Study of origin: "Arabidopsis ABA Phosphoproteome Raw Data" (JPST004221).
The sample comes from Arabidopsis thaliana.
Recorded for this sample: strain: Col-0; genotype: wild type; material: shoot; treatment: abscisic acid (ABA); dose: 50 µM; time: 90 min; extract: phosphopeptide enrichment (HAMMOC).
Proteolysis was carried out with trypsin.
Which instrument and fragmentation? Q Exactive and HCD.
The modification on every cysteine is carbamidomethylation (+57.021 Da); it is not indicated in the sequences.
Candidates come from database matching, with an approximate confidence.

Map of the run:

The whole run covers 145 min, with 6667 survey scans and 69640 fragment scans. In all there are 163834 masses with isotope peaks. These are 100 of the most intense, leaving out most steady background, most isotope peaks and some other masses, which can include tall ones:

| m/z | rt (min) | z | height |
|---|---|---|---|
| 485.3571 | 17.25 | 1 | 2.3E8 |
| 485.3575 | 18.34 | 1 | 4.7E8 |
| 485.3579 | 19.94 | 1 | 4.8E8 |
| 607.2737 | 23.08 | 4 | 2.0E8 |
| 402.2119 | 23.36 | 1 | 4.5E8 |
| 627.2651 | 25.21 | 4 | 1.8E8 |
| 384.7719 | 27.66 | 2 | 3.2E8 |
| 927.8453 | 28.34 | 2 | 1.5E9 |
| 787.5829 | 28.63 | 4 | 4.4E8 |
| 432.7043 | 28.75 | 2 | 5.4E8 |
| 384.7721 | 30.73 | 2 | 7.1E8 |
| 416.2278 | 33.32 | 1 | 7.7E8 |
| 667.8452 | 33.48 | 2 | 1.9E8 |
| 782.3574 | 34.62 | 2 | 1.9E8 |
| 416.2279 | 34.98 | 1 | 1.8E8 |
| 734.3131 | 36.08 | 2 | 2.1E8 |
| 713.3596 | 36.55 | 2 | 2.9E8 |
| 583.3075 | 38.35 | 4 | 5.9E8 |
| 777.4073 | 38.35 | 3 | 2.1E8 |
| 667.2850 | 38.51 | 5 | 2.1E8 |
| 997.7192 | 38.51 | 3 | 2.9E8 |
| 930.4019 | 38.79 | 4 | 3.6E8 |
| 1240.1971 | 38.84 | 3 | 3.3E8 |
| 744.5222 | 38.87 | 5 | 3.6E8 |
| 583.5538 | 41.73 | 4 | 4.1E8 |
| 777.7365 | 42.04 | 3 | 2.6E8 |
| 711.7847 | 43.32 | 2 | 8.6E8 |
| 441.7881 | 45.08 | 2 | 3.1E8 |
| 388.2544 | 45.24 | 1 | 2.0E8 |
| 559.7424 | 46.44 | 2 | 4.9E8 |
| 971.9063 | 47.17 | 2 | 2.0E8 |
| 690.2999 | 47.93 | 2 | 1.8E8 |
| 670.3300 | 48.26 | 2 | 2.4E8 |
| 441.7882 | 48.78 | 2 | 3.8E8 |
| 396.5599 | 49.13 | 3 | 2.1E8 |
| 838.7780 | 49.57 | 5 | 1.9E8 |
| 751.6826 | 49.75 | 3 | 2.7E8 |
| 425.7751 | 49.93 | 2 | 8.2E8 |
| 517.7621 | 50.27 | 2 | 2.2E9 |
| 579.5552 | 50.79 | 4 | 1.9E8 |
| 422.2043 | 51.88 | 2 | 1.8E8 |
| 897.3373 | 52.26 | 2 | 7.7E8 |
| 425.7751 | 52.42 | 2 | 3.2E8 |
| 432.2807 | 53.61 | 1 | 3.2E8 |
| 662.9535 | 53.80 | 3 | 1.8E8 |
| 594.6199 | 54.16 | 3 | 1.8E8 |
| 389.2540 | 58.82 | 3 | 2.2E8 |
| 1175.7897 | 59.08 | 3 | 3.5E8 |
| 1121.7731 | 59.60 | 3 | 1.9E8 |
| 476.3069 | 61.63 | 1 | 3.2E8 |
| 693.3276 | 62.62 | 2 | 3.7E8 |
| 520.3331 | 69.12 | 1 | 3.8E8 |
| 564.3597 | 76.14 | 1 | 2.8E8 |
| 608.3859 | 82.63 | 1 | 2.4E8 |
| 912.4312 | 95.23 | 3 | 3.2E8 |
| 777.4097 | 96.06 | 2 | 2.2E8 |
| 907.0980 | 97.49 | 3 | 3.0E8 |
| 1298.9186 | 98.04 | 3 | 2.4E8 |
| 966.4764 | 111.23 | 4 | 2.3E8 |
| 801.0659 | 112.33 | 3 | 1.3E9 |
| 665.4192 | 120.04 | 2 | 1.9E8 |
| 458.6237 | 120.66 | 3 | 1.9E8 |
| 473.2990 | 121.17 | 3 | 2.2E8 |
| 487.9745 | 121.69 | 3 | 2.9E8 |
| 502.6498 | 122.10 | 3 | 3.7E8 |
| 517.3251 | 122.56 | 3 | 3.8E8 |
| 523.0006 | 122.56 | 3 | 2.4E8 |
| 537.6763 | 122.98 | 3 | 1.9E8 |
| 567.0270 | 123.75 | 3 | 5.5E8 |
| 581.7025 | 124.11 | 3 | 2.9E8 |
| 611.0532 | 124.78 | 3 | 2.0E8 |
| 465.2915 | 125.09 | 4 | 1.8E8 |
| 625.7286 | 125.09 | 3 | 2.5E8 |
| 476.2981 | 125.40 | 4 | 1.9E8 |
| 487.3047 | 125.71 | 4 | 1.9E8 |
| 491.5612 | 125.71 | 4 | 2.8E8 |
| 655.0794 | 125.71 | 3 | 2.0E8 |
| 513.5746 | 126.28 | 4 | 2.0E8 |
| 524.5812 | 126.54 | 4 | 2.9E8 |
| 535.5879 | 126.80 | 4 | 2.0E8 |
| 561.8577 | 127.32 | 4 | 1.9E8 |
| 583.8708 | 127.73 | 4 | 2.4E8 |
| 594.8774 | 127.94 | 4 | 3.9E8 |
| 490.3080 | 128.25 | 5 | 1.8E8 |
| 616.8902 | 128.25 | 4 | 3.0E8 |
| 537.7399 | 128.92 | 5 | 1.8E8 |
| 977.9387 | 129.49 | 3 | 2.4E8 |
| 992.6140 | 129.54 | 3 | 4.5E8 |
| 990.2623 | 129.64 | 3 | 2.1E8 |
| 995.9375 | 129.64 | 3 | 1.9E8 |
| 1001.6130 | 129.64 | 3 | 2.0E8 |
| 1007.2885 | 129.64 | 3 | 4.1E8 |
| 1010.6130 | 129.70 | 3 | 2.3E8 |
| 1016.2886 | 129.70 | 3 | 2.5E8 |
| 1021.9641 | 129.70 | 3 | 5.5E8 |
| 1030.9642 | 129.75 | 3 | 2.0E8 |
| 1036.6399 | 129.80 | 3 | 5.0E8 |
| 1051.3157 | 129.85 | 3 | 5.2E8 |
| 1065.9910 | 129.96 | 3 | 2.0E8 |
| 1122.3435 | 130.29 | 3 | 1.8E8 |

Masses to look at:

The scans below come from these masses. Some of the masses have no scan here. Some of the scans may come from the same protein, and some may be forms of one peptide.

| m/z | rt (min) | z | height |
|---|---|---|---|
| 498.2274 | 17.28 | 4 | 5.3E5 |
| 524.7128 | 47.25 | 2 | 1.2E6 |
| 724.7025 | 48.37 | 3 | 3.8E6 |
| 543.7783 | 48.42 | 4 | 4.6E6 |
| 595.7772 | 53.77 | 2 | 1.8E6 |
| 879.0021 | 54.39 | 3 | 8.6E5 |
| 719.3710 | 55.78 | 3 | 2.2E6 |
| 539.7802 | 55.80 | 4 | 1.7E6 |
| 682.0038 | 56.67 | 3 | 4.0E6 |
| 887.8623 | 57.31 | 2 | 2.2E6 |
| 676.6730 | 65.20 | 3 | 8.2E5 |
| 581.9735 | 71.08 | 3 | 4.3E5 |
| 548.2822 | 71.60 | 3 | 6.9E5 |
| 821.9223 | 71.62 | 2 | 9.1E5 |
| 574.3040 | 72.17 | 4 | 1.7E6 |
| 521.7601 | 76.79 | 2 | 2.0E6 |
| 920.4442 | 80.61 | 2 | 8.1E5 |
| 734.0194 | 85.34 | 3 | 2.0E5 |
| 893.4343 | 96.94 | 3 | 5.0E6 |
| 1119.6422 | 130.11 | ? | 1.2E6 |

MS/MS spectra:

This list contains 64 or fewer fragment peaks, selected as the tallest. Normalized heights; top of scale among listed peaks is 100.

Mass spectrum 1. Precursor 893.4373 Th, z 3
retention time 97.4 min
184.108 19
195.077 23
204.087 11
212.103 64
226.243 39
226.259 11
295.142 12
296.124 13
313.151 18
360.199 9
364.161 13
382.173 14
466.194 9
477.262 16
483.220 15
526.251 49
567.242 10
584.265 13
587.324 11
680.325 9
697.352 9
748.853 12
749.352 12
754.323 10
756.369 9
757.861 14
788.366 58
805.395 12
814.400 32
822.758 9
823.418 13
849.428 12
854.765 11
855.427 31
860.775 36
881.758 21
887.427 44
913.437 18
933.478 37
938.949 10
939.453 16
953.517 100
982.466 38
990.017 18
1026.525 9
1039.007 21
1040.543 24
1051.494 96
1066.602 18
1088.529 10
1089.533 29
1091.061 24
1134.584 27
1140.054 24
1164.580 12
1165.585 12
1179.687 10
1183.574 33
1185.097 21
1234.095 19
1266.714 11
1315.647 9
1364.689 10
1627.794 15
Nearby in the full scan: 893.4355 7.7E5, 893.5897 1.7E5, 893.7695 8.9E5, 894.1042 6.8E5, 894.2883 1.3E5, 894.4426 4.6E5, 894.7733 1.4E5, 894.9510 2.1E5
Peak identities:
360.199  y3 +ANR
587.324  y5 +NL
754.323  y6 +S[Phospho]
1051.494  y9 +PSI
526.251  y9^2+
1164.580  y10 +L
1364.689  y12 +SL
938.949  y17^2+
982.466  y18^2+ +S
1039.007  y19^2+ +I
1089.533  y20^2+ +T
1140.054  y21^2+ +T
1183.574  y22^2+ +S
1234.095  y23^2+ +T
212.103  b2 +NP
313.151  b3 +T
757.861  b15^2+
1627.794  b16 +L
814.400  b16^2+
953.517  y9-H3PO4
477.262  y9-H3PO4^2+
1066.602  y10-H3PO4
1179.687  y11-H3PO4
1266.714  y12-H3PO4
933.478  y18-H3PO4^2+
990.017  y19-H3PO4^2+
1040.543  y20-H3PO4^2+
1091.061  y21-H3PO4^2+
1134.584  y22-H3PO4^2+
1185.097  y23-H3PO4^2+
195.077  b2-NH3
295.142  b3-H2O
296.124  b3-NH3
382.173  b4-H2O
483.220  b5-H2O
584.265  b6-H2O
697.352  b7-H2O
748.853  b15-H2O^2+
749.352  b15-NH3^2+
805.395  b16-H2O^2+
184.108  a2
860.775  prec-H3PO4^3+
887.427  prec-H2O^3+
939.453  y17^2+ isotope
1165.585  y10 isotope
First choice: NPTSTTISSSSNHSLLPSIS[Phospho]NLANR
Chance of being right: 90%
Next best: none found
Source protein: LEAF RUST 10 DISEASE-RESISTANCE LOCUS RECEPTOR-LIKE PROTEIN KINASE-like 1.4 (LRK10L-1.4, F4HQ17)

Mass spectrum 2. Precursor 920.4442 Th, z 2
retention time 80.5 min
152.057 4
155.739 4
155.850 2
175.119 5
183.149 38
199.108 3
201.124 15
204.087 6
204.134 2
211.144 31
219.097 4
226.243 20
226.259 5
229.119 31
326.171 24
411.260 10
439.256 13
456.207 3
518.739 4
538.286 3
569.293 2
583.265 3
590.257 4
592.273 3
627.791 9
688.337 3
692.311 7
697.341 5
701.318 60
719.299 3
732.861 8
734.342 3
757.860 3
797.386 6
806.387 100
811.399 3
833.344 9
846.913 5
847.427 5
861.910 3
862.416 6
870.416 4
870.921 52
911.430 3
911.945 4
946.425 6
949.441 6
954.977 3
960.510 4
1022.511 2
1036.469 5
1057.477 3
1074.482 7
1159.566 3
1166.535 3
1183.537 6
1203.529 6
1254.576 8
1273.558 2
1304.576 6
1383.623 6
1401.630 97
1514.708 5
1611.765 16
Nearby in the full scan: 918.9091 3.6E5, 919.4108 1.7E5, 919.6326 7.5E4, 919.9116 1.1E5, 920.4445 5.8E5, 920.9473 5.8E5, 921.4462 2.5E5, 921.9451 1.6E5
Peak identities:
219.097  y2 +AE
590.257  y5 +HSF
719.299  y6 +E
833.344  y7 +N
946.425  y8 +L
1074.482  y9 +Q
1203.529  y10 +E
1304.576  y11 +T
1401.630  y12 +P
701.318  y12^2+
1514.708  y13 +L
757.860  y13^2+
1611.765  y14 +P
806.387  y14^2+
229.119  b2 +VE
326.171  b3 +P
439.256  b4 +L
811.399  b14^2+
846.913  b15^2+ +A
1383.623  y12-H2O
692.311  y12-H2O^2+
797.386  y14-H2O^2+
861.910  y15-H2O^2+
201.124  a2
411.260  a4
911.430  prec-H2O^2+
183.149  PL-CO internal
199.108  PT internal
211.144  PL internal
456.207  PTEQ internal
538.286  PLPTE internal
569.293  PTEQL internal
First choice: VEPLPTEQLNEHSFAE
Chance of being right: 99%
Next best: none found
Source protein: Similarity to ribosomal protein 30S subunit (Q9FLV3)

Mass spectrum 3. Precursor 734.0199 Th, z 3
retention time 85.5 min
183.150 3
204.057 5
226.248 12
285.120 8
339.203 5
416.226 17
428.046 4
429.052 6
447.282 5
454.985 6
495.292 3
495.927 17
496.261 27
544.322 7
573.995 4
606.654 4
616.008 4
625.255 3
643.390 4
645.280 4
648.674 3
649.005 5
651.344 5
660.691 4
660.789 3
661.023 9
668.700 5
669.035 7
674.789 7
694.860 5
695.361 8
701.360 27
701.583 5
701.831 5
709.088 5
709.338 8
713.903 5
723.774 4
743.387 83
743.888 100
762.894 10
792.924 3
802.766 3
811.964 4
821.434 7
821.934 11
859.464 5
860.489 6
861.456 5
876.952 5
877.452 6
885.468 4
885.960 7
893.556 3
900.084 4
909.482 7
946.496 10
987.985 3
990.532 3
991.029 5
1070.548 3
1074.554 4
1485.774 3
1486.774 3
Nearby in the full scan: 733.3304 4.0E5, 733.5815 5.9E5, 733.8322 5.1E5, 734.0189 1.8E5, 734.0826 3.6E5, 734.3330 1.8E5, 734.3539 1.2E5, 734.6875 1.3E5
Peak identities: none made
First choice: no peptide assigned

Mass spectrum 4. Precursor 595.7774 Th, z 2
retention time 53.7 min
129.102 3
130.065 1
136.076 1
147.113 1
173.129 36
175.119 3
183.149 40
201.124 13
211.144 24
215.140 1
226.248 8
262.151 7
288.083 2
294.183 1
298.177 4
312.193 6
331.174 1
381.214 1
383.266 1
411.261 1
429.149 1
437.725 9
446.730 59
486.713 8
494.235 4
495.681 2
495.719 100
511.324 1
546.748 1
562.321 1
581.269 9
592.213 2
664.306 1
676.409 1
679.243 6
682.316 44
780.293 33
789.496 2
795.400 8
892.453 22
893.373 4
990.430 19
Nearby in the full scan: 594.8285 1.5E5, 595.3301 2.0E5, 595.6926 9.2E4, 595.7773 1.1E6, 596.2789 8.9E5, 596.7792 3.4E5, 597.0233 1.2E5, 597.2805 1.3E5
Peak identities:
175.119  y1 +R
262.151  y2 +S
429.149  y3 +S[Phospho]
592.213  y4 +Y
679.243  y5 +S
780.293  y6 +T
893.373  y7 +I
990.430  y8 +P
495.719  y8^2+
201.124  b2 +SL
298.177  b3 +P
411.261  b4 +I
331.174  y3-H3PO4
494.235  y4-H3PO4
581.269  y5-H3PO4
682.316  y6-H3PO4
795.400  y7-H3PO4
892.453  y8-H3PO4
446.730  y8-H3PO4^2+
486.713  y8-H2O^2+
173.129  a2
383.266  a4
183.149  LP-CO internal
211.144  LP internal
215.140  IT internal
294.183  PIT-H2O internal
312.193  PIT internal
136.076  imm Y
First choice: SLPITSYS[Phospho]SR
Chance of being right: 95%
Next best: none found
Source protein: LEAF RUST 10 DISEASE-RESISTANCE LOCUS RECEPTOR-LIKE PROTEIN KINASE-like 1.4 (LRK10L-1.4, F4HQ17)

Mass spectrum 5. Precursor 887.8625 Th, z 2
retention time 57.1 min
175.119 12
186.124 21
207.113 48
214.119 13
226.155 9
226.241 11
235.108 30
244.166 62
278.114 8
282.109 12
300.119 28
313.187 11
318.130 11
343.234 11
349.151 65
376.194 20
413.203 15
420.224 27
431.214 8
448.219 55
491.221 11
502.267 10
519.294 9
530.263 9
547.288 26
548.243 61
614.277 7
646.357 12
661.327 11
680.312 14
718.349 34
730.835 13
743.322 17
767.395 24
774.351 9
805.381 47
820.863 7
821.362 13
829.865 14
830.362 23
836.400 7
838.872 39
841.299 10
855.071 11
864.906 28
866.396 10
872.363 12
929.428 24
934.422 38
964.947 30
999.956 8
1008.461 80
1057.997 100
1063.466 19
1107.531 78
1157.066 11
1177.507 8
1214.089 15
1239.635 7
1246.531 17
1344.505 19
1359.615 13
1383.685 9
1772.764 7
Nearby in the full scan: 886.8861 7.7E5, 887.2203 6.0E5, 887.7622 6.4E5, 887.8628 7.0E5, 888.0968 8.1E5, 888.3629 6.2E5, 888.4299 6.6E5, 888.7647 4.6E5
Peak identities:
175.119  y1 +R
376.194  y3 +SN
491.221  y4 +D
548.243  y5 +G
661.327  y6 +L
718.349  y7 +G
805.381  y8 +S
934.422  y9 +E
1063.466  y10 +E
1177.507  y11 +N
1344.505  y12 +S[Phospho]
318.130  b3 +[Acetyl]-SST
431.214  b4 +L
841.299  b7 +S[Phospho]NE
1246.531  y12-H3PO4
1359.615  y13-H3PO4
680.312  y13-H3PO4^2+
730.835  y14-H3PO4^2+
774.351  y15-H3PO4^2+
300.119  b3-H2O
413.203  b4-H2O
614.277  b6-H3PO4
743.322  b7-H3PO4
872.363  b8-H3PO4
838.872  prec-H3PO4^2+
First choice: [Acetyl]-SSTLS[Phospho]NEESGLGDSNR
Chance of being right: 99%
Next best: none found
Source protein: Clathrin light chain 3 (At3g51890, F4J5M9)
Looks chimeric with: AYNVVVSAEGSNSGSGSSSSEAYKVPK (3+, m/z 887.76): b2 235.108, y2 244.166, y3 343.234, b3 349.151, b4 448.219, b5 547.288, b6 646.357, y14 1383.685

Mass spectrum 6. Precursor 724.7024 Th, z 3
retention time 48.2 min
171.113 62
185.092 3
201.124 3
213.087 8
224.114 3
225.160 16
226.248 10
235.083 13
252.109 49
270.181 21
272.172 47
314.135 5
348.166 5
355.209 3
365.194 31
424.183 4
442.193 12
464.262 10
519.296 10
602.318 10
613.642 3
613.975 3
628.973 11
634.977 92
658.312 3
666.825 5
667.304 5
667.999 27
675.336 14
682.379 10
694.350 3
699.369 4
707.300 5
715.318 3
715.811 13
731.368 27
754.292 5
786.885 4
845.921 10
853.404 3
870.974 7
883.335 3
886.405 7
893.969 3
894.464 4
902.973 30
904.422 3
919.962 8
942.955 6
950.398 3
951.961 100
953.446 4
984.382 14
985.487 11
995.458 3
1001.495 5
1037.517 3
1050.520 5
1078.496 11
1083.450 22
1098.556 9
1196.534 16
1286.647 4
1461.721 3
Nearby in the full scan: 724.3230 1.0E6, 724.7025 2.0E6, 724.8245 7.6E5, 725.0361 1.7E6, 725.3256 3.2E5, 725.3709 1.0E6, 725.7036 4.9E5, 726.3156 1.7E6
Peak identities:
519.296  y4
1050.520  y8
1461.721  y12
731.368  y12^2+
845.921  y14^2+ +TQ
951.961  y16^2+ +PD
634.977  y16^3+
1001.495  y17^2+ +V
667.999  y17^3+
171.113  b2 +VA
270.181  b3 +V
682.379  y12-H3PO4^2+
699.369  y12-CH4SO^2+
786.885  y13-NH3^2+
902.973  y16-H3PO4^2+
919.962  y16-CH4SO^2+
942.955  y16-H2O^2+
314.135  PDT internal
442.193  PDTQ internal
First choice: VAVPDTQPLSNPPRT[Phospho]PM[Oxidation]KK
Chance of being right: 85%
Next best: none found
Source protein: Protein KINESIN LIGHT CHAIN-RELATED 1 (KLCR1, O81629)

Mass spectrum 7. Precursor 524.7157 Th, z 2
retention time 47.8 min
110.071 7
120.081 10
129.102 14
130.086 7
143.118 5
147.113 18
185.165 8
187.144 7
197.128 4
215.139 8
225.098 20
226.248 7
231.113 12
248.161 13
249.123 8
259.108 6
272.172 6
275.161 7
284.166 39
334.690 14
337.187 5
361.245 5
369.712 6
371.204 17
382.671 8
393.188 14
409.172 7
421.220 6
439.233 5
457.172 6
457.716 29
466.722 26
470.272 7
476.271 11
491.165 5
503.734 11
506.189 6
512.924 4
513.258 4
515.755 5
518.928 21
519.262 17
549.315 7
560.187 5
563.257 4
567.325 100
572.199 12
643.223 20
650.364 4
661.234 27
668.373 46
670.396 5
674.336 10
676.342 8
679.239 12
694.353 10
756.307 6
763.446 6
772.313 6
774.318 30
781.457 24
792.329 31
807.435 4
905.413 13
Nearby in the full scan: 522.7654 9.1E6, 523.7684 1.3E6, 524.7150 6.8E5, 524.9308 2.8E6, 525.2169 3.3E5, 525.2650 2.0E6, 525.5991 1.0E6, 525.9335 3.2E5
Peak identities:
147.113  y1 +K
248.161  y2 +T
361.245  y3 +L
476.271  y4 +D
772.313  y6 +S[Phospho]E
129.102  y1-H2O
130.086  y1-NH3
674.336  y6-H3PO4
259.108  b2-H2O
249.123  a2
120.081  imm F
First choice: EFS[Phospho]EDLTK
Chance of being right: 90%
Next best: none found
Source protein: Long chain acyl-CoA synthetase 9, chloroplastic (LACS9, Q9CAP8)

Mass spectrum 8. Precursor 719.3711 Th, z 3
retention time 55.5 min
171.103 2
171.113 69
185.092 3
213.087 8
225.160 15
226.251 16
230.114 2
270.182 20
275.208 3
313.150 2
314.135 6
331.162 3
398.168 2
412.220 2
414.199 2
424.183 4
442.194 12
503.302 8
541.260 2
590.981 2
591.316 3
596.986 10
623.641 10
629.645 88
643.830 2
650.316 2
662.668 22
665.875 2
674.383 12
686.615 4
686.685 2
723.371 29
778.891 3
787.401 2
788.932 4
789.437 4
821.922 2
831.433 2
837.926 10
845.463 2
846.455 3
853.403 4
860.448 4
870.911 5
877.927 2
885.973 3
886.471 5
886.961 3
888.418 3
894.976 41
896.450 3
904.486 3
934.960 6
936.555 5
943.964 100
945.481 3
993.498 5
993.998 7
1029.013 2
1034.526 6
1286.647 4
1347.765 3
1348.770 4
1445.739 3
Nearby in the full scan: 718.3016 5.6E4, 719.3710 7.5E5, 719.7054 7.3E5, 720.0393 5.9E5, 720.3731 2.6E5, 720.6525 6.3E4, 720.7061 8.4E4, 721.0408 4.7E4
Against scan 6, this peptide measures about 15.99 Da lighter. The peaks in common include that scan's b2 and b3. Moved by the same mass, divided by the ion's charge: scan 6's y4 to 503.302, y8 to 1034.526, y12 to 1445.739, y12^2+ to 723.371, y14^2+ to 837.926.
Peak identities:
275.208  y2 +KK
503.302  y4 +PM
1034.526  y8
1445.739  y12
723.371  y12^2+
787.401  y13^2+ +Q
837.926  y14^2+ +T
943.964  y16^2+ +PD
629.645  y16^3+
993.498  y17^2+ +V
662.668  y17^3+
1029.013  y18^2+ +A
171.113  b2 +VA
270.182  b3 +V
936.555  y8-H3PO4
1347.765  y12-H3PO4
674.383  y12-H3PO4^2+
778.891  y13-NH3^2+
788.932  y14-H3PO4^2+
846.455  y15-H3PO4^2+
894.976  y16-H3PO4^2+
934.960  y16-H2O^2+
904.486  b9-NH3
185.092  PD-CO internal
213.087  PD internal
230.114  TQ internal
314.135  PDT internal
412.220  PLSN internal
442.194  PDTQ internal
789.437  y14-H3PO4^2+ isotope
993.998  y17^2+ isotope
1348.770  y12-H3PO4 isotope
First choice: VAVPDTQPLSNPPRT[Phospho]PMKK
Chance of being right: 98%
Next best: none found
Source protein: Protein KINESIN LIGHT CHAIN-RELATED 1 (KLCR1, O81629)

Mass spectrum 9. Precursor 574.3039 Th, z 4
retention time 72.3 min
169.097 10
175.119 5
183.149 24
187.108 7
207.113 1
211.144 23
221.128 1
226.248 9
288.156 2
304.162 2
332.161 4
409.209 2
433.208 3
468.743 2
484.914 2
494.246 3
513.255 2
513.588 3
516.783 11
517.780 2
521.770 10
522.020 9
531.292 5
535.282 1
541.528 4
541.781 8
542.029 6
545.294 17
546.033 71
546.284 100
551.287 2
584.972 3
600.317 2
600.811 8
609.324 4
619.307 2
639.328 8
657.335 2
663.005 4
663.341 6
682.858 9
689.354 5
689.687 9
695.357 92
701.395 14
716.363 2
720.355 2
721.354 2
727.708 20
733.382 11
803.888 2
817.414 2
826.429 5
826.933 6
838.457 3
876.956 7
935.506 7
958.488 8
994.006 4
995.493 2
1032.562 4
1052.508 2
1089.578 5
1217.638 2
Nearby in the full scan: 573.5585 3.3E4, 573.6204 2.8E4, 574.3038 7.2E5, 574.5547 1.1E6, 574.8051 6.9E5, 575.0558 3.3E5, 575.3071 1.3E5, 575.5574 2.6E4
Peak identities: none made
First choice: no confident match

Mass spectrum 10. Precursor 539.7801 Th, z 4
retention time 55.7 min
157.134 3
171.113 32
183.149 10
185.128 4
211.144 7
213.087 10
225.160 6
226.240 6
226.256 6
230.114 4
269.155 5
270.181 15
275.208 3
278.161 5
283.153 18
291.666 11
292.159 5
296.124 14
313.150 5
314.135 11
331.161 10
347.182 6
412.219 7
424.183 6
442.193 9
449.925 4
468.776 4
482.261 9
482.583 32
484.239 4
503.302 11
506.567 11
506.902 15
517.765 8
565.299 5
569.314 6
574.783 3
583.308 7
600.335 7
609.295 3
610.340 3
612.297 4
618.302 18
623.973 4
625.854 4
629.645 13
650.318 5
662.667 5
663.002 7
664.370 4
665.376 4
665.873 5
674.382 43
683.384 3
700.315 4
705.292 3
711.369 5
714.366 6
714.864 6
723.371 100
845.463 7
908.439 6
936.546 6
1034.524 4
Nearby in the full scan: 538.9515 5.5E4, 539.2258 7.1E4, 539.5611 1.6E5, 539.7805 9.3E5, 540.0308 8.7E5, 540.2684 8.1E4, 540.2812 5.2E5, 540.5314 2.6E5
The same neutral mass as scan 8, at another charge and at about the same time. Recurring here: scan 8's b2, b3, y2, y4, y8, y12^2+, y16^3+ and y17^3+.
Peak identities:
275.208  y2 +KK
503.302  y4 +PM
1034.524  y8
517.765  y8^2+
574.783  y9^2+ +N
618.302  y10^2+ +S
723.371  y12^2+ +PL
482.583  y12^3+
629.645  y16^3+
662.667  y17^3+ +V
171.113  b2 +VA
270.181  b3 +V
482.261  b5 +PD
583.308  b6 +T
711.369  b7 +Q
936.546  y8-H3PO4
468.776  y8-H3PO4^2+
569.314  y10-H3PO4^2+
609.295  y10-H2O^2+
625.854  y11-H3PO4^2+
674.382  y12-H3PO4^2+
714.366  y12-H2O^2+
714.864  y12-NH3^2+
565.299  b6-H2O
183.149  PL-CO internal
211.144  PL internal
213.087  PD internal
230.114  TQ internal
296.124  PDT-H2O internal
314.135  PDT internal
412.219  PLSN internal
442.193  PDTQ internal
663.002  y17^3+ isotope
First choice: VAVPDTQPLSNPPRT[Phospho]PMKK
Chance of being right: 99%
Next best: none found
Source protein: Protein KINESIN LIGHT CHAIN-RELATED 1 (KLCR1, O81629)

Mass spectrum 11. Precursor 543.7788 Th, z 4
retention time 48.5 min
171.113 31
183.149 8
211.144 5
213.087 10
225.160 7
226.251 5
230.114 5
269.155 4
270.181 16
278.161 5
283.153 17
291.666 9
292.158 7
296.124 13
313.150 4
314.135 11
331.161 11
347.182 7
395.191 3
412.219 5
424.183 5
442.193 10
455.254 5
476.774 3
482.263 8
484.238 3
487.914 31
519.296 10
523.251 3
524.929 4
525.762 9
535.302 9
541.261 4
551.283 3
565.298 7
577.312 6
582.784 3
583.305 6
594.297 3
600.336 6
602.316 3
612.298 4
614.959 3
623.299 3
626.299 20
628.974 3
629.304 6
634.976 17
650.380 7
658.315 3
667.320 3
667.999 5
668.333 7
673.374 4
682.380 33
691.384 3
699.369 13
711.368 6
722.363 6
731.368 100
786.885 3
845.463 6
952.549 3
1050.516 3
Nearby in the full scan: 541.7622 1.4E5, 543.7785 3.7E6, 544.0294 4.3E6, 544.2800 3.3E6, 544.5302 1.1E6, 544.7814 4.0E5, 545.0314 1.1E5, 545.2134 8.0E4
Same neutral mass as scan 6, at another charge and at about the same time. Shared peaks include that scan's b2, b3, y4, y8, y12^2+, y16^3+ and y17^3+.
Peak identities:
519.296  y4
1050.516  y8
525.762  y8^2+
582.784  y9^2+ +N
626.299  y10^2+ +S
731.368  y12^2+ +PL
487.914  y12^3+
634.976  y16^3+
667.999  y17^3+ +V
171.113  b2 +VA
270.181  b3 +V
482.263  b5 +PD
583.305  b6 +T
711.368  b7 +Q
476.774  y8-H3PO4^2+
577.312  y10-H3PO4^2+
594.297  y10-CH4SO^2+
682.380  y12-H3PO4^2+
699.369  y12-CH4SO^2+
722.363  y12-H2O^2+
786.885  y13-NH3^2+
565.298  b6-H2O
183.149  PL-CO internal
211.144  PL internal
213.087  PD internal
230.114  TQ internal
296.124  PDT-H2O internal
314.135  PDT internal
412.219  PLSN internal
442.193  PDTQ internal
668.333  y17^3+ isotope
First choice: VAVPDTQPLSNPPRT[Phospho]PM[Oxidation]KK
Chance of being right: 99%
Next best: none found
Source protein: Protein KINESIN LIGHT CHAIN-RELATED 1 (KLCR1, O81629)

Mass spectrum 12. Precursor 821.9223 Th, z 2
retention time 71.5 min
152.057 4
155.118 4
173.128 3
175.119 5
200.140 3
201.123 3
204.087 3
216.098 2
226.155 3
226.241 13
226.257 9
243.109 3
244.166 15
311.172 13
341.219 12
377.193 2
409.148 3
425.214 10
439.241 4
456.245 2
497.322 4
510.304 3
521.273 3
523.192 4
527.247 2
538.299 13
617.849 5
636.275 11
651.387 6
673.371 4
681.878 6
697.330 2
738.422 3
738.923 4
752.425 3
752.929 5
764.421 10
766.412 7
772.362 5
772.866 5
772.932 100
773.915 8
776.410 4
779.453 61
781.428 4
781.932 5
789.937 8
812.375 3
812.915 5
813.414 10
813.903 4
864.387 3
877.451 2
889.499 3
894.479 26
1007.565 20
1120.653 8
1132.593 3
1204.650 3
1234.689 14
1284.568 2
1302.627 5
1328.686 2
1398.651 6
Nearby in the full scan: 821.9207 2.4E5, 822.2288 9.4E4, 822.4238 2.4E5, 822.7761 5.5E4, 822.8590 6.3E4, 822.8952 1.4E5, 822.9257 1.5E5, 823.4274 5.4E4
Peak identities:
244.166  y2 +PK
341.219  y3 +P
497.322  y4 +R
779.453  y7 +PNA
894.479  y8 +D
1007.565  y9 +I
1120.653  y10 +L
1234.689  y11 +N
617.849  y11^2+
681.878  y12^2+ +Q
738.422  y13^2+ +L
409.148  b3 +S[Phospho]LQ
523.192  b4 +N
636.275  b5 +L
864.387  b7 +ID
1302.627  b11
226.155  y2-H2O
877.451  y8-NH3
673.371  y12-NH3^2+
311.172  b3-H3PO4
425.214  b4-H3PO4
538.299  b5-H3PO4
651.387  b6-H3PO4
766.412  b7-H3PO4
1204.650  b11-H3PO4
772.932  prec-H3PO4^2+
812.915  prec-H2O^2+
813.414  prec-NH3^2+
243.109  QN internal
439.241  PNAR internal
456.245  NLID internal
738.923  y13^2+ isotope
First choice: S[Phospho]LQNLIDPNARPPK
Chance of being right: 99%
Next best: none found
Source protein: Protein KINESIN LIGHT CHAIN-RELATED 1 (KLCR1, O81629)

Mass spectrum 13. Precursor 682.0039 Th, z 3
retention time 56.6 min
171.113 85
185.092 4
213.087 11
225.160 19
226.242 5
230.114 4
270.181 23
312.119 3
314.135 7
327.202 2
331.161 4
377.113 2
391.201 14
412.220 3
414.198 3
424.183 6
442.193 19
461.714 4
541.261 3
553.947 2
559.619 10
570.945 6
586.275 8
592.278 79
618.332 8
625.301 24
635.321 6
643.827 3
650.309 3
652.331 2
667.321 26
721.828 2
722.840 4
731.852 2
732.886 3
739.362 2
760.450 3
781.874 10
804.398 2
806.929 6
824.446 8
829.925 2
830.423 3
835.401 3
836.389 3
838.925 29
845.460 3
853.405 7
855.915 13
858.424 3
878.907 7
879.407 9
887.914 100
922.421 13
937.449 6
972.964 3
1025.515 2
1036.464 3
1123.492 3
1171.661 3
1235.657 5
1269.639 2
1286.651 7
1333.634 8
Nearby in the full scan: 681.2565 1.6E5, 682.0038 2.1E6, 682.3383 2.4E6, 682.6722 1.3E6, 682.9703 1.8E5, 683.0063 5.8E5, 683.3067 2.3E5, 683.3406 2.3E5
Compared with scan 6, this peptide measures about 128.10 Da lighter. The peaks in common include that scan's b2 and b3. Moved by the same mass, divided by the ion's charge: scan 6's y4 to 391.201 (y3 here), y8 to 922.421 (y7 here), y12 to 1333.634 (y11 here), y12^2+ to 667.321 (y11^2+ here), y14^2+ to 781.874 (y13^2+ here).
Peak identities:
391.201  y3 +PM[Oxidation]K
922.421  y7
461.714  y7^2+
1036.464  y8 +N
1123.492  y9 +S
1333.634  y11 +PL
667.321  y11^2+
781.874  y13^2+ +TQ
887.914  y15^2+ +PD
592.278  y15^3+
937.449  y16^2+ +V
625.301  y16^3+
972.964  y17^2+ +A
171.113  b2 +VA
270.181  b3 +V
327.202  y3-CH4SO
824.446  y7-H3PO4
858.424  y7-CH4SO
1025.515  y9-H3PO4
1235.657  y11-H3PO4
1269.639  y11-CH4SO
618.332  y11-H3PO4^2+
635.321  y11-CH4SO^2+
722.840  y12-NH3^2+
732.886  y13-H3PO4^2+
838.925  y15-H3PO4^2+
855.915  y15-CH4SO^2+
878.907  y15-H2O^2+
879.407  y15-NH3^2+
185.092  PD-CO internal
213.087  PD internal
230.114  TQ internal
314.135  PDT internal
412.220  PLSN internal
442.193  PDTQ internal
652.331  PDTQPL internal
First choice: VAVPDTQPLSNPPRT[Phospho]PM[Oxidation]K
Chance of being right: 99%
Next best: none found
Source protein: Protein KINESIN LIGHT CHAIN-RELATED 1 (KLCR1, O81629)

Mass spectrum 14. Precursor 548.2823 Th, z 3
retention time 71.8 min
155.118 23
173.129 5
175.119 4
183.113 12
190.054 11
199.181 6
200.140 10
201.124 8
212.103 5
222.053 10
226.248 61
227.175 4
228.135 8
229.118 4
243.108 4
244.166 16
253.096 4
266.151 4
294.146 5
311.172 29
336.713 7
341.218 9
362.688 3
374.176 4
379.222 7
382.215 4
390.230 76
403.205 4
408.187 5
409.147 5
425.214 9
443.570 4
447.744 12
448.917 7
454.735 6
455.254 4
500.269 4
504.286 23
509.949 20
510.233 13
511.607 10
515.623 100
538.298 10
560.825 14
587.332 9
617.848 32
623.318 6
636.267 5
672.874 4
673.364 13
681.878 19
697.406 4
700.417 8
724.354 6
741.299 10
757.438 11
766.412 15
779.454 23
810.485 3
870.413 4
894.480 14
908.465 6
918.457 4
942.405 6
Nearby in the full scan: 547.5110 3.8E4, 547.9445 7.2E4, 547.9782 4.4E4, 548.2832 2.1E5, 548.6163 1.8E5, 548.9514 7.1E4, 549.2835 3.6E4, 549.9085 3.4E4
The same neutral mass as scan 12, at another charge and at about the same time. The peaks in common include that scan's b3, y2, y3, y7, y8, y11^2+ and y12^2+.
Peak identities:
244.166  y2 +PK
341.218  y3 +P
779.454  y7
390.230  y7^2+
894.480  y8 +D
447.744  y8^2+
504.286  y9^2+ +I
560.825  y10^2+ +L
617.848  y11^2+ +N
681.878  y12^2+ +Q
409.147  b3 +S[Phospho]LQ
672.874  y12-H2O^2+
673.364  y12-NH3^2+
183.113  b2-H3PO4
311.172  b3-H3PO4
425.214  b4-H3PO4
538.298  b5-H3PO4
766.412  b7-H3PO4
253.096  a2
515.623  prec-H3PO4^3+
199.181  LI-CO internal
200.140  NL-CO internal
201.124  ID-CO internal
212.103  PN internal
227.175  LI internal
228.135  NL internal
229.118  ID internal
243.108  QN internal
First choice: S[Phospho]LQNLIDPNARPPK
Chance of being right: 99%
Next best: none found
Source protein: Protein KINESIN LIGHT CHAIN-RELATED 1 (KLCR1, O81629)

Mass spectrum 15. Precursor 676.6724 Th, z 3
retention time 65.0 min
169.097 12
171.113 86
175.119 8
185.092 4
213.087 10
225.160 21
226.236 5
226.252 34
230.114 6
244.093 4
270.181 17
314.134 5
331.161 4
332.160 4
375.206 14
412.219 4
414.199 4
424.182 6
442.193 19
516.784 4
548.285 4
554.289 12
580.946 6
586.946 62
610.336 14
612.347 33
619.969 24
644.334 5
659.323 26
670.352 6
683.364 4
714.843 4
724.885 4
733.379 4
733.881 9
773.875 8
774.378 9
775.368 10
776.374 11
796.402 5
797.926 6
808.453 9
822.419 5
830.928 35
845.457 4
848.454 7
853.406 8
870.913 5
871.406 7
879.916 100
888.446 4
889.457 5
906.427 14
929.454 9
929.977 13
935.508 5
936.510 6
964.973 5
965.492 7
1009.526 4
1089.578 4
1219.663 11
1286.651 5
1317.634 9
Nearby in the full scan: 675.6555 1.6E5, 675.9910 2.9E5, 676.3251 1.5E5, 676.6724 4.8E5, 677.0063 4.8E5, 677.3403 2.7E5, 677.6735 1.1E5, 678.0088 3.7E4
Compared with scan 13, the neutral mass is about 15.99 Da lighter. The peaks in common include that scan's b2 and b3. Shifted by that mass, divided by the ion's charge: that scan's y3 to 375.206, y7 to 906.427, y11 to 1317.634, y11^2+ to 659.323, y13^2+ to 773.875.
Peak identities:
375.206  y3 +PMK
906.427  y7
1317.634  y11
659.323  y11^2+
773.875  y13^2+ +TQ
879.916  y15^2+ +PD
586.946  y15^3+
929.454  y16^2+ +V
619.969  y16^3+
964.973  y17^2+ +A
171.113  b2 +VA
270.181  b3 +V
808.453  y7-H3PO4
1009.526  y9-H3PO4
1219.663  y11-H3PO4
610.336  y11-H3PO4^2+
714.843  y12-NH3^2+
724.885  y13-H3PO4^2+
830.928  y15-H3PO4^2+
870.913  y15-H2O^2+
871.406  y15-NH3^2+
185.092  PD-CO internal
213.087  PD internal
230.114  TQ internal
314.134  PDT internal
412.219  PLSN internal
442.193  PDTQ internal
774.378  y13^2+ isotope
First choice: VAVPDTQPLSNPPRT[Phospho]PMK
Chance of being right: 90%
Next best: none found
Source protein: Protein KINESIN LIGHT CHAIN-RELATED 1 (KLCR1, O81629)

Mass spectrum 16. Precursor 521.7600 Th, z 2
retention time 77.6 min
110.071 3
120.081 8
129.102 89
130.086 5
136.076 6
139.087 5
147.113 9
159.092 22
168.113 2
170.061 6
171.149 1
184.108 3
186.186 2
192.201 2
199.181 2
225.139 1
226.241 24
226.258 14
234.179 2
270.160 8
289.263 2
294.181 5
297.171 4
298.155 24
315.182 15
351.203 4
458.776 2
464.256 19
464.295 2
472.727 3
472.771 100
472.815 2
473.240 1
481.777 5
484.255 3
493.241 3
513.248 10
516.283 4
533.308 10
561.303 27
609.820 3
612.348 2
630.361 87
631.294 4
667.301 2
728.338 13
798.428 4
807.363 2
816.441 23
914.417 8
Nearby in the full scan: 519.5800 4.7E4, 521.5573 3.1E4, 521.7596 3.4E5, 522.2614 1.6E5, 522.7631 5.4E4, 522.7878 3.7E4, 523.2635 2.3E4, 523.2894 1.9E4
Peak identities:
147.113  y1 +K
294.181  y2 +F
351.203  y3 +G
728.338  y6 +PS[Phospho]L
914.417  y7 +W
315.182  b2 +KW
129.102  y1-H2O
130.086  y1-NH3
533.308  y5-H3PO4
630.361  y6-H3PO4
816.441  y7-H3PO4
297.171  b2-H2O
298.155  b2-NH3
798.428  b7-H3PO4
472.771  prec-H3PO4^2+
513.248  prec-NH3^2+
120.081  imm F
159.092  imm W
First choice: KWPS[Phospho]LGFK
Chance of being right: 99%
Next best: none found
Source protein: Protein KINESIN LIGHT CHAIN-RELATED 1 (KLCR1, O81629)

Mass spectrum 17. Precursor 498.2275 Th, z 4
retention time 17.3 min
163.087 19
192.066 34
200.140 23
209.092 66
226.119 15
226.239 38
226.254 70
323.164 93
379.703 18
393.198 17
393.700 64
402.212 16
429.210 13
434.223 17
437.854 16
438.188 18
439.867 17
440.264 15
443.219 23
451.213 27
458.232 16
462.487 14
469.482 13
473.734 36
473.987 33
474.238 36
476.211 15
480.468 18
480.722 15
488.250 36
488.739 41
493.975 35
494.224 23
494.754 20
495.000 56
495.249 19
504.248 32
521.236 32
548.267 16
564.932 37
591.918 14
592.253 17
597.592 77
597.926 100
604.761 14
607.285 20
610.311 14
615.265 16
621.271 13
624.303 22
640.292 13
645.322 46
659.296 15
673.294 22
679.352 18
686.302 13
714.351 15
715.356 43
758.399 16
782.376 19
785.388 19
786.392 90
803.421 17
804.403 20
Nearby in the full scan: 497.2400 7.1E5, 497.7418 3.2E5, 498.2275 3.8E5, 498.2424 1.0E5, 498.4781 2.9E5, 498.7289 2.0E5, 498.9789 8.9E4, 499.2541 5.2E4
Peak identities:
434.223  y4
548.267  y5 +N
645.322  y6 +P
323.164  y6^2+
782.376  y7 +H
504.248  y9^2+ +PQ
437.854  y11^3+ +HS[Phospho]
521.236  y13^3+ +LH
597.592  y15^3+ +ND
640.292  y16^3+ +K
480.468  y16^4+
200.140  b2 +AK
429.210  b4 +ND
679.352  b6 +LH
604.761  b10^2+
673.294  b11^2+ +H
615.265  b16^3+
495.249  y9-H2O^2+
607.285  y11-H3PO4^2+
443.219  b8-H3PO4^2+
624.303  b11-H3PO4^2+
473.734  prec-H3PO4^4+
493.975  prec-NH3^4+
438.188  y11^3+ isotope
473.987  prec-H3PO4^4+ isotope
474.238  prec-H3PO4^4+ 2nd isotope
480.722  y16^4+ isotope
494.224  prec-NH3^4+ isotope
597.926  y15^3+ isotope
First choice: AKNDLHHS[Phospho]PQHPNTADK
Chance of being right: 99%
Next best: none found
Source protein: Cullin-4 (CUL4, Q8LGH4)

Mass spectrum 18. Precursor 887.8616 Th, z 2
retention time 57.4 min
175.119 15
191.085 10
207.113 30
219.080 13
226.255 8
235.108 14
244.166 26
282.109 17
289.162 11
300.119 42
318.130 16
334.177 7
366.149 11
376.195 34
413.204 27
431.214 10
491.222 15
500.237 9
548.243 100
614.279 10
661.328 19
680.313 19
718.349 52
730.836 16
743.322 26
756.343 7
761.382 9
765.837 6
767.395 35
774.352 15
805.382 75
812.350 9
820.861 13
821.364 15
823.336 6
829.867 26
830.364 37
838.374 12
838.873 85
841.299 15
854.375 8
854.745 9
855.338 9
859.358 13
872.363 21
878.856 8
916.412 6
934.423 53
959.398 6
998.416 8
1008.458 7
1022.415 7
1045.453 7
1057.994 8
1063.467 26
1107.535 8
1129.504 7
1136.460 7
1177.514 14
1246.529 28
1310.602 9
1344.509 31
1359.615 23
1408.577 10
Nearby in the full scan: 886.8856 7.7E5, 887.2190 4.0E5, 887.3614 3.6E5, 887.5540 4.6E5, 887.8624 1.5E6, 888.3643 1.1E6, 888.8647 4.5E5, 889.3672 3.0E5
Same precursor as scan 5 and at about the same time. Recurring here: scan 5's y5, y6, y7, y8, y9, y10, y11 and y12.
Peak identities:
175.119  y1 +R
289.162  y2 +N
376.195  y3 +S
491.222  y4 +D
548.243  y5 +G
661.328  y6 +L
718.349  y7 +G
805.382  y8 +S
934.423  y9 +E
1063.467  y10 +E
1177.514  y11 +N
1344.509  y12 +S[Phospho]
823.336  y15^2+ +STL
318.130  b3 +[Acetyl]-SST
431.214  b4 +L
841.299  b7 +S[Phospho]NE
916.412  y9-H2O
1045.453  y10-H2O
1246.529  y12-H3PO4
1359.615  y13-H3PO4
680.313  y13-H3PO4^2+
730.836  y14-H3PO4^2+
774.352  y15-H3PO4^2+
300.119  b3-H2O
413.204  b4-H2O
500.237  b5-H3PO4
614.279  b6-H3PO4
743.322  b7-H3PO4
872.363  b8-H3PO4
959.398  b9-H3PO4
1129.504  b11-H3PO4
838.873  prec-H3PO4^2+
878.856  prec-H2O^2+
First choice: [Acetyl]-SSTLS[Phospho]NEESGLGDSNR
Chance of being right: 99%
Next best: none found
Source protein: Clathrin light chain 3 (At3g51890, F4J5M9)

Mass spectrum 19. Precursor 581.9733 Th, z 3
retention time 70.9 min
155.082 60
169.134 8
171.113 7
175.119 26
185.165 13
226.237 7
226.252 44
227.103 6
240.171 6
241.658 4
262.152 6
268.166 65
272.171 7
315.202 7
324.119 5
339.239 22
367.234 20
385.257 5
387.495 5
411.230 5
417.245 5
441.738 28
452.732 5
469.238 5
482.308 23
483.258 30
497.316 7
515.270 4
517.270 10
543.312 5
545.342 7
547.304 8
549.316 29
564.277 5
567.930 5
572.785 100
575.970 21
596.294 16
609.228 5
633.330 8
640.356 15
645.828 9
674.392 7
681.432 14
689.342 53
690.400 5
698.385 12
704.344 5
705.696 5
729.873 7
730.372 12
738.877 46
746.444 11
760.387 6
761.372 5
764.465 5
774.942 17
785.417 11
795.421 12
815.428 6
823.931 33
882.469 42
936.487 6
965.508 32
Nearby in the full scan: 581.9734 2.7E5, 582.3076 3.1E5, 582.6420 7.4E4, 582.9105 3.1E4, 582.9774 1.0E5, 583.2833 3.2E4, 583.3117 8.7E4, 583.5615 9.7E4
Peak identities:
175.119  y1 +R
385.257  y3 +PL
482.308  y4 +P
241.658  y4^2+
698.385  y6 +DT
785.417  y7 +S
882.469  y8 +P
441.738  y8^2+
596.294  y10^2+ +KT[Phospho]
645.828  y11^2+ +V
689.342  y12^2+ +S
738.877  y13^2+ +V
795.421  y14^2+ +L
823.931  y15^2+ +G
155.082  b2 +PG
268.166  b3 +L
367.234  b4 +V
681.432  b7 +SVK
965.508  y9-H3PO4
483.258  y9-H3PO4^2+
547.304  y10-H3PO4^2+
640.356  y12-H3PO4^2+
729.873  y13-H2O^2+
774.942  y15-H3PO4^2+
764.465  b8-H3PO4
240.171  a3
339.239  a4
549.316  prec-H3PO4^3+
575.970  prec-H2O^3+
171.113  GL internal
315.202  SVK internal
730.372  y13-H2O^2+ isotope
First choice: PGLVSVKT[Phospho]PSDTPPLR
Chance of being right: 99%
Next best: none found
Source protein: Protein KINESIN LIGHT CHAIN-RELATED 1 (KLCR1, O81629)

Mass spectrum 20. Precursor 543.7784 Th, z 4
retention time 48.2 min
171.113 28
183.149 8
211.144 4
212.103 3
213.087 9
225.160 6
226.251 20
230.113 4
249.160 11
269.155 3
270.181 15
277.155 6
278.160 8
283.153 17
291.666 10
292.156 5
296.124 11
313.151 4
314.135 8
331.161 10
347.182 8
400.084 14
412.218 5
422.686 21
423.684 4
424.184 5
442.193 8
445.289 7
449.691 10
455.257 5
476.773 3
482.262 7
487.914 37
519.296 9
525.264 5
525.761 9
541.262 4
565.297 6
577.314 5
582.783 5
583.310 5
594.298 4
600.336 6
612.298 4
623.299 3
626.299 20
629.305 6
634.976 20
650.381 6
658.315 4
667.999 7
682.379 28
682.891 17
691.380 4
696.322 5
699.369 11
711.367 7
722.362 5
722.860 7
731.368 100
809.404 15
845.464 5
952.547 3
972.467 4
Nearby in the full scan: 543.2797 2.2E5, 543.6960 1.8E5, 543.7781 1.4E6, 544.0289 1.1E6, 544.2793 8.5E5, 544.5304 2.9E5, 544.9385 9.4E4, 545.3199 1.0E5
Same neutral mass as scan 6, in a different charge state and at about the same time. Shared peaks include scan 6's b2, b3, y4, y12^2+, y16^3+ and y17^3+.
Peak identities:
519.296  y4
525.761  y8^2+
582.783  y9^2+ +N
626.299  y10^2+ +S
731.368  y12^2+ +PL
487.914  y12^3+
634.976  y16^3+
667.999  y17^3+ +V
171.113  b2 +VA
270.181  b3 +V
482.262  b5 +PD
583.310  b6 +T
711.367  b7 +Q
952.547  y8-H3PO4
476.773  y8-H3PO4^2+
577.314  y10-H3PO4^2+
594.298  y10-CH4SO^2+
682.379  y12-H3PO4^2+
699.369  y12-CH4SO^2+
722.362  y12-H2O^2+
722.860  y12-NH3^2+
565.297  b6-H2O
183.149  PL-CO internal
211.144  PL internal
212.103  NP internal
213.087  PD internal
230.113  TQ internal
296.124  PDT-H2O internal
314.135  PDT internal
412.218  PLSN internal
442.193  PDTQ internal
First choice: VAVPDTQPLSNPPRT[Phospho]PM[Oxidation]KK
Chance of being right: 99%
Next best: none found
Source protein: Protein KINESIN LIGHT CHAIN-RELATED 1 (KLCR1, O81629)

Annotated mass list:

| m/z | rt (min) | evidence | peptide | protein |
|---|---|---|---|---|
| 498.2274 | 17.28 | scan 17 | AKNDLHHS[Phospho]PQHPNTADK | CUL4 |
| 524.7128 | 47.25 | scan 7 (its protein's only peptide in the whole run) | EFS[Phospho]EDLTK | LACS9 (rests on one peptide) |
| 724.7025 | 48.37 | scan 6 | VAVPDTQPLSNPPRT[Phospho]PM[Oxidation]KK | KLCR1 |
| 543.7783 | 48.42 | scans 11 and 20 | VAVPDTQPLSNPPRT[Phospho]PM[Oxidation]KK | KLCR1 |
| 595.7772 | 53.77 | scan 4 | SLPITSYS[Phospho]SR | LRK10L-1.4 |
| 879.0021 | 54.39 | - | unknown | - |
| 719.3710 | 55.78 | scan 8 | VAVPDTQPLSNPPRT[Phospho]PMKK | KLCR1 |
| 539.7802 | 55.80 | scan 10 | VAVPDTQPLSNPPRT[Phospho]PMKK | KLCR1 |
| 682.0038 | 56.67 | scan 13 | VAVPDTQPLSNPPRT[Phospho]PM[Oxidation]K | KLCR1 |
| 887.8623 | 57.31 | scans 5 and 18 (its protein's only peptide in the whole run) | [Acetyl]-SSTLS[Phospho]NEESGLGDSNR | At3g51890 (rests on one peptide) |
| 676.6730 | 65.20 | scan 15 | VAVPDTQPLSNPPRT[Phospho]PMK | KLCR1 |
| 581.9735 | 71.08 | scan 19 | PGLVSVKT[Phospho]PSDTPPLR | KLCR1 |
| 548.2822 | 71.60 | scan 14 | S[Phospho]LQNLIDPNARPPK | KLCR1 |
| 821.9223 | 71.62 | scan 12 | S[Phospho]LQNLIDPNARPPK | KLCR1 |
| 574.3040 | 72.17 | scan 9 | unknown | - |
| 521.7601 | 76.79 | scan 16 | KWPS[Phospho]LGFK | KLCR1 |
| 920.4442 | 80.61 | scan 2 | VEPLPTEQLNEHSFAE | Similarity to ribosomal protein 30S subunit (Q9FLV3) |
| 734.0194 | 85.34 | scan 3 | unknown | - |
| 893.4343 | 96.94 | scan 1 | NPTSTTISSSSNHSLLPSIS[Phospho]NLANR | LRK10L-1.4 |
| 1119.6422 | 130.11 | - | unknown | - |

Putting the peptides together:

- Scans 1 and 4: 2 peptides of LEAF RUST 10 DISEASE-RESISTANCE LOCUS RECEPTOR-LIKE PROTEIN KINASE-like 1.4 (LRK10L-1.4, F4HQ17). These scans cover residues 277-286 and 291-315 of its 663 residues.
- Scans 6, 8, 10, 11, 12, 13, 14, 15, 16, 19 and 20: 5 peptides of Protein KINESIN LIGHT CHAIN-RELATED 1 (KLCR1, O81629). These scans cover residues 5-39, 581-594 and 601-608 of its 609 residues.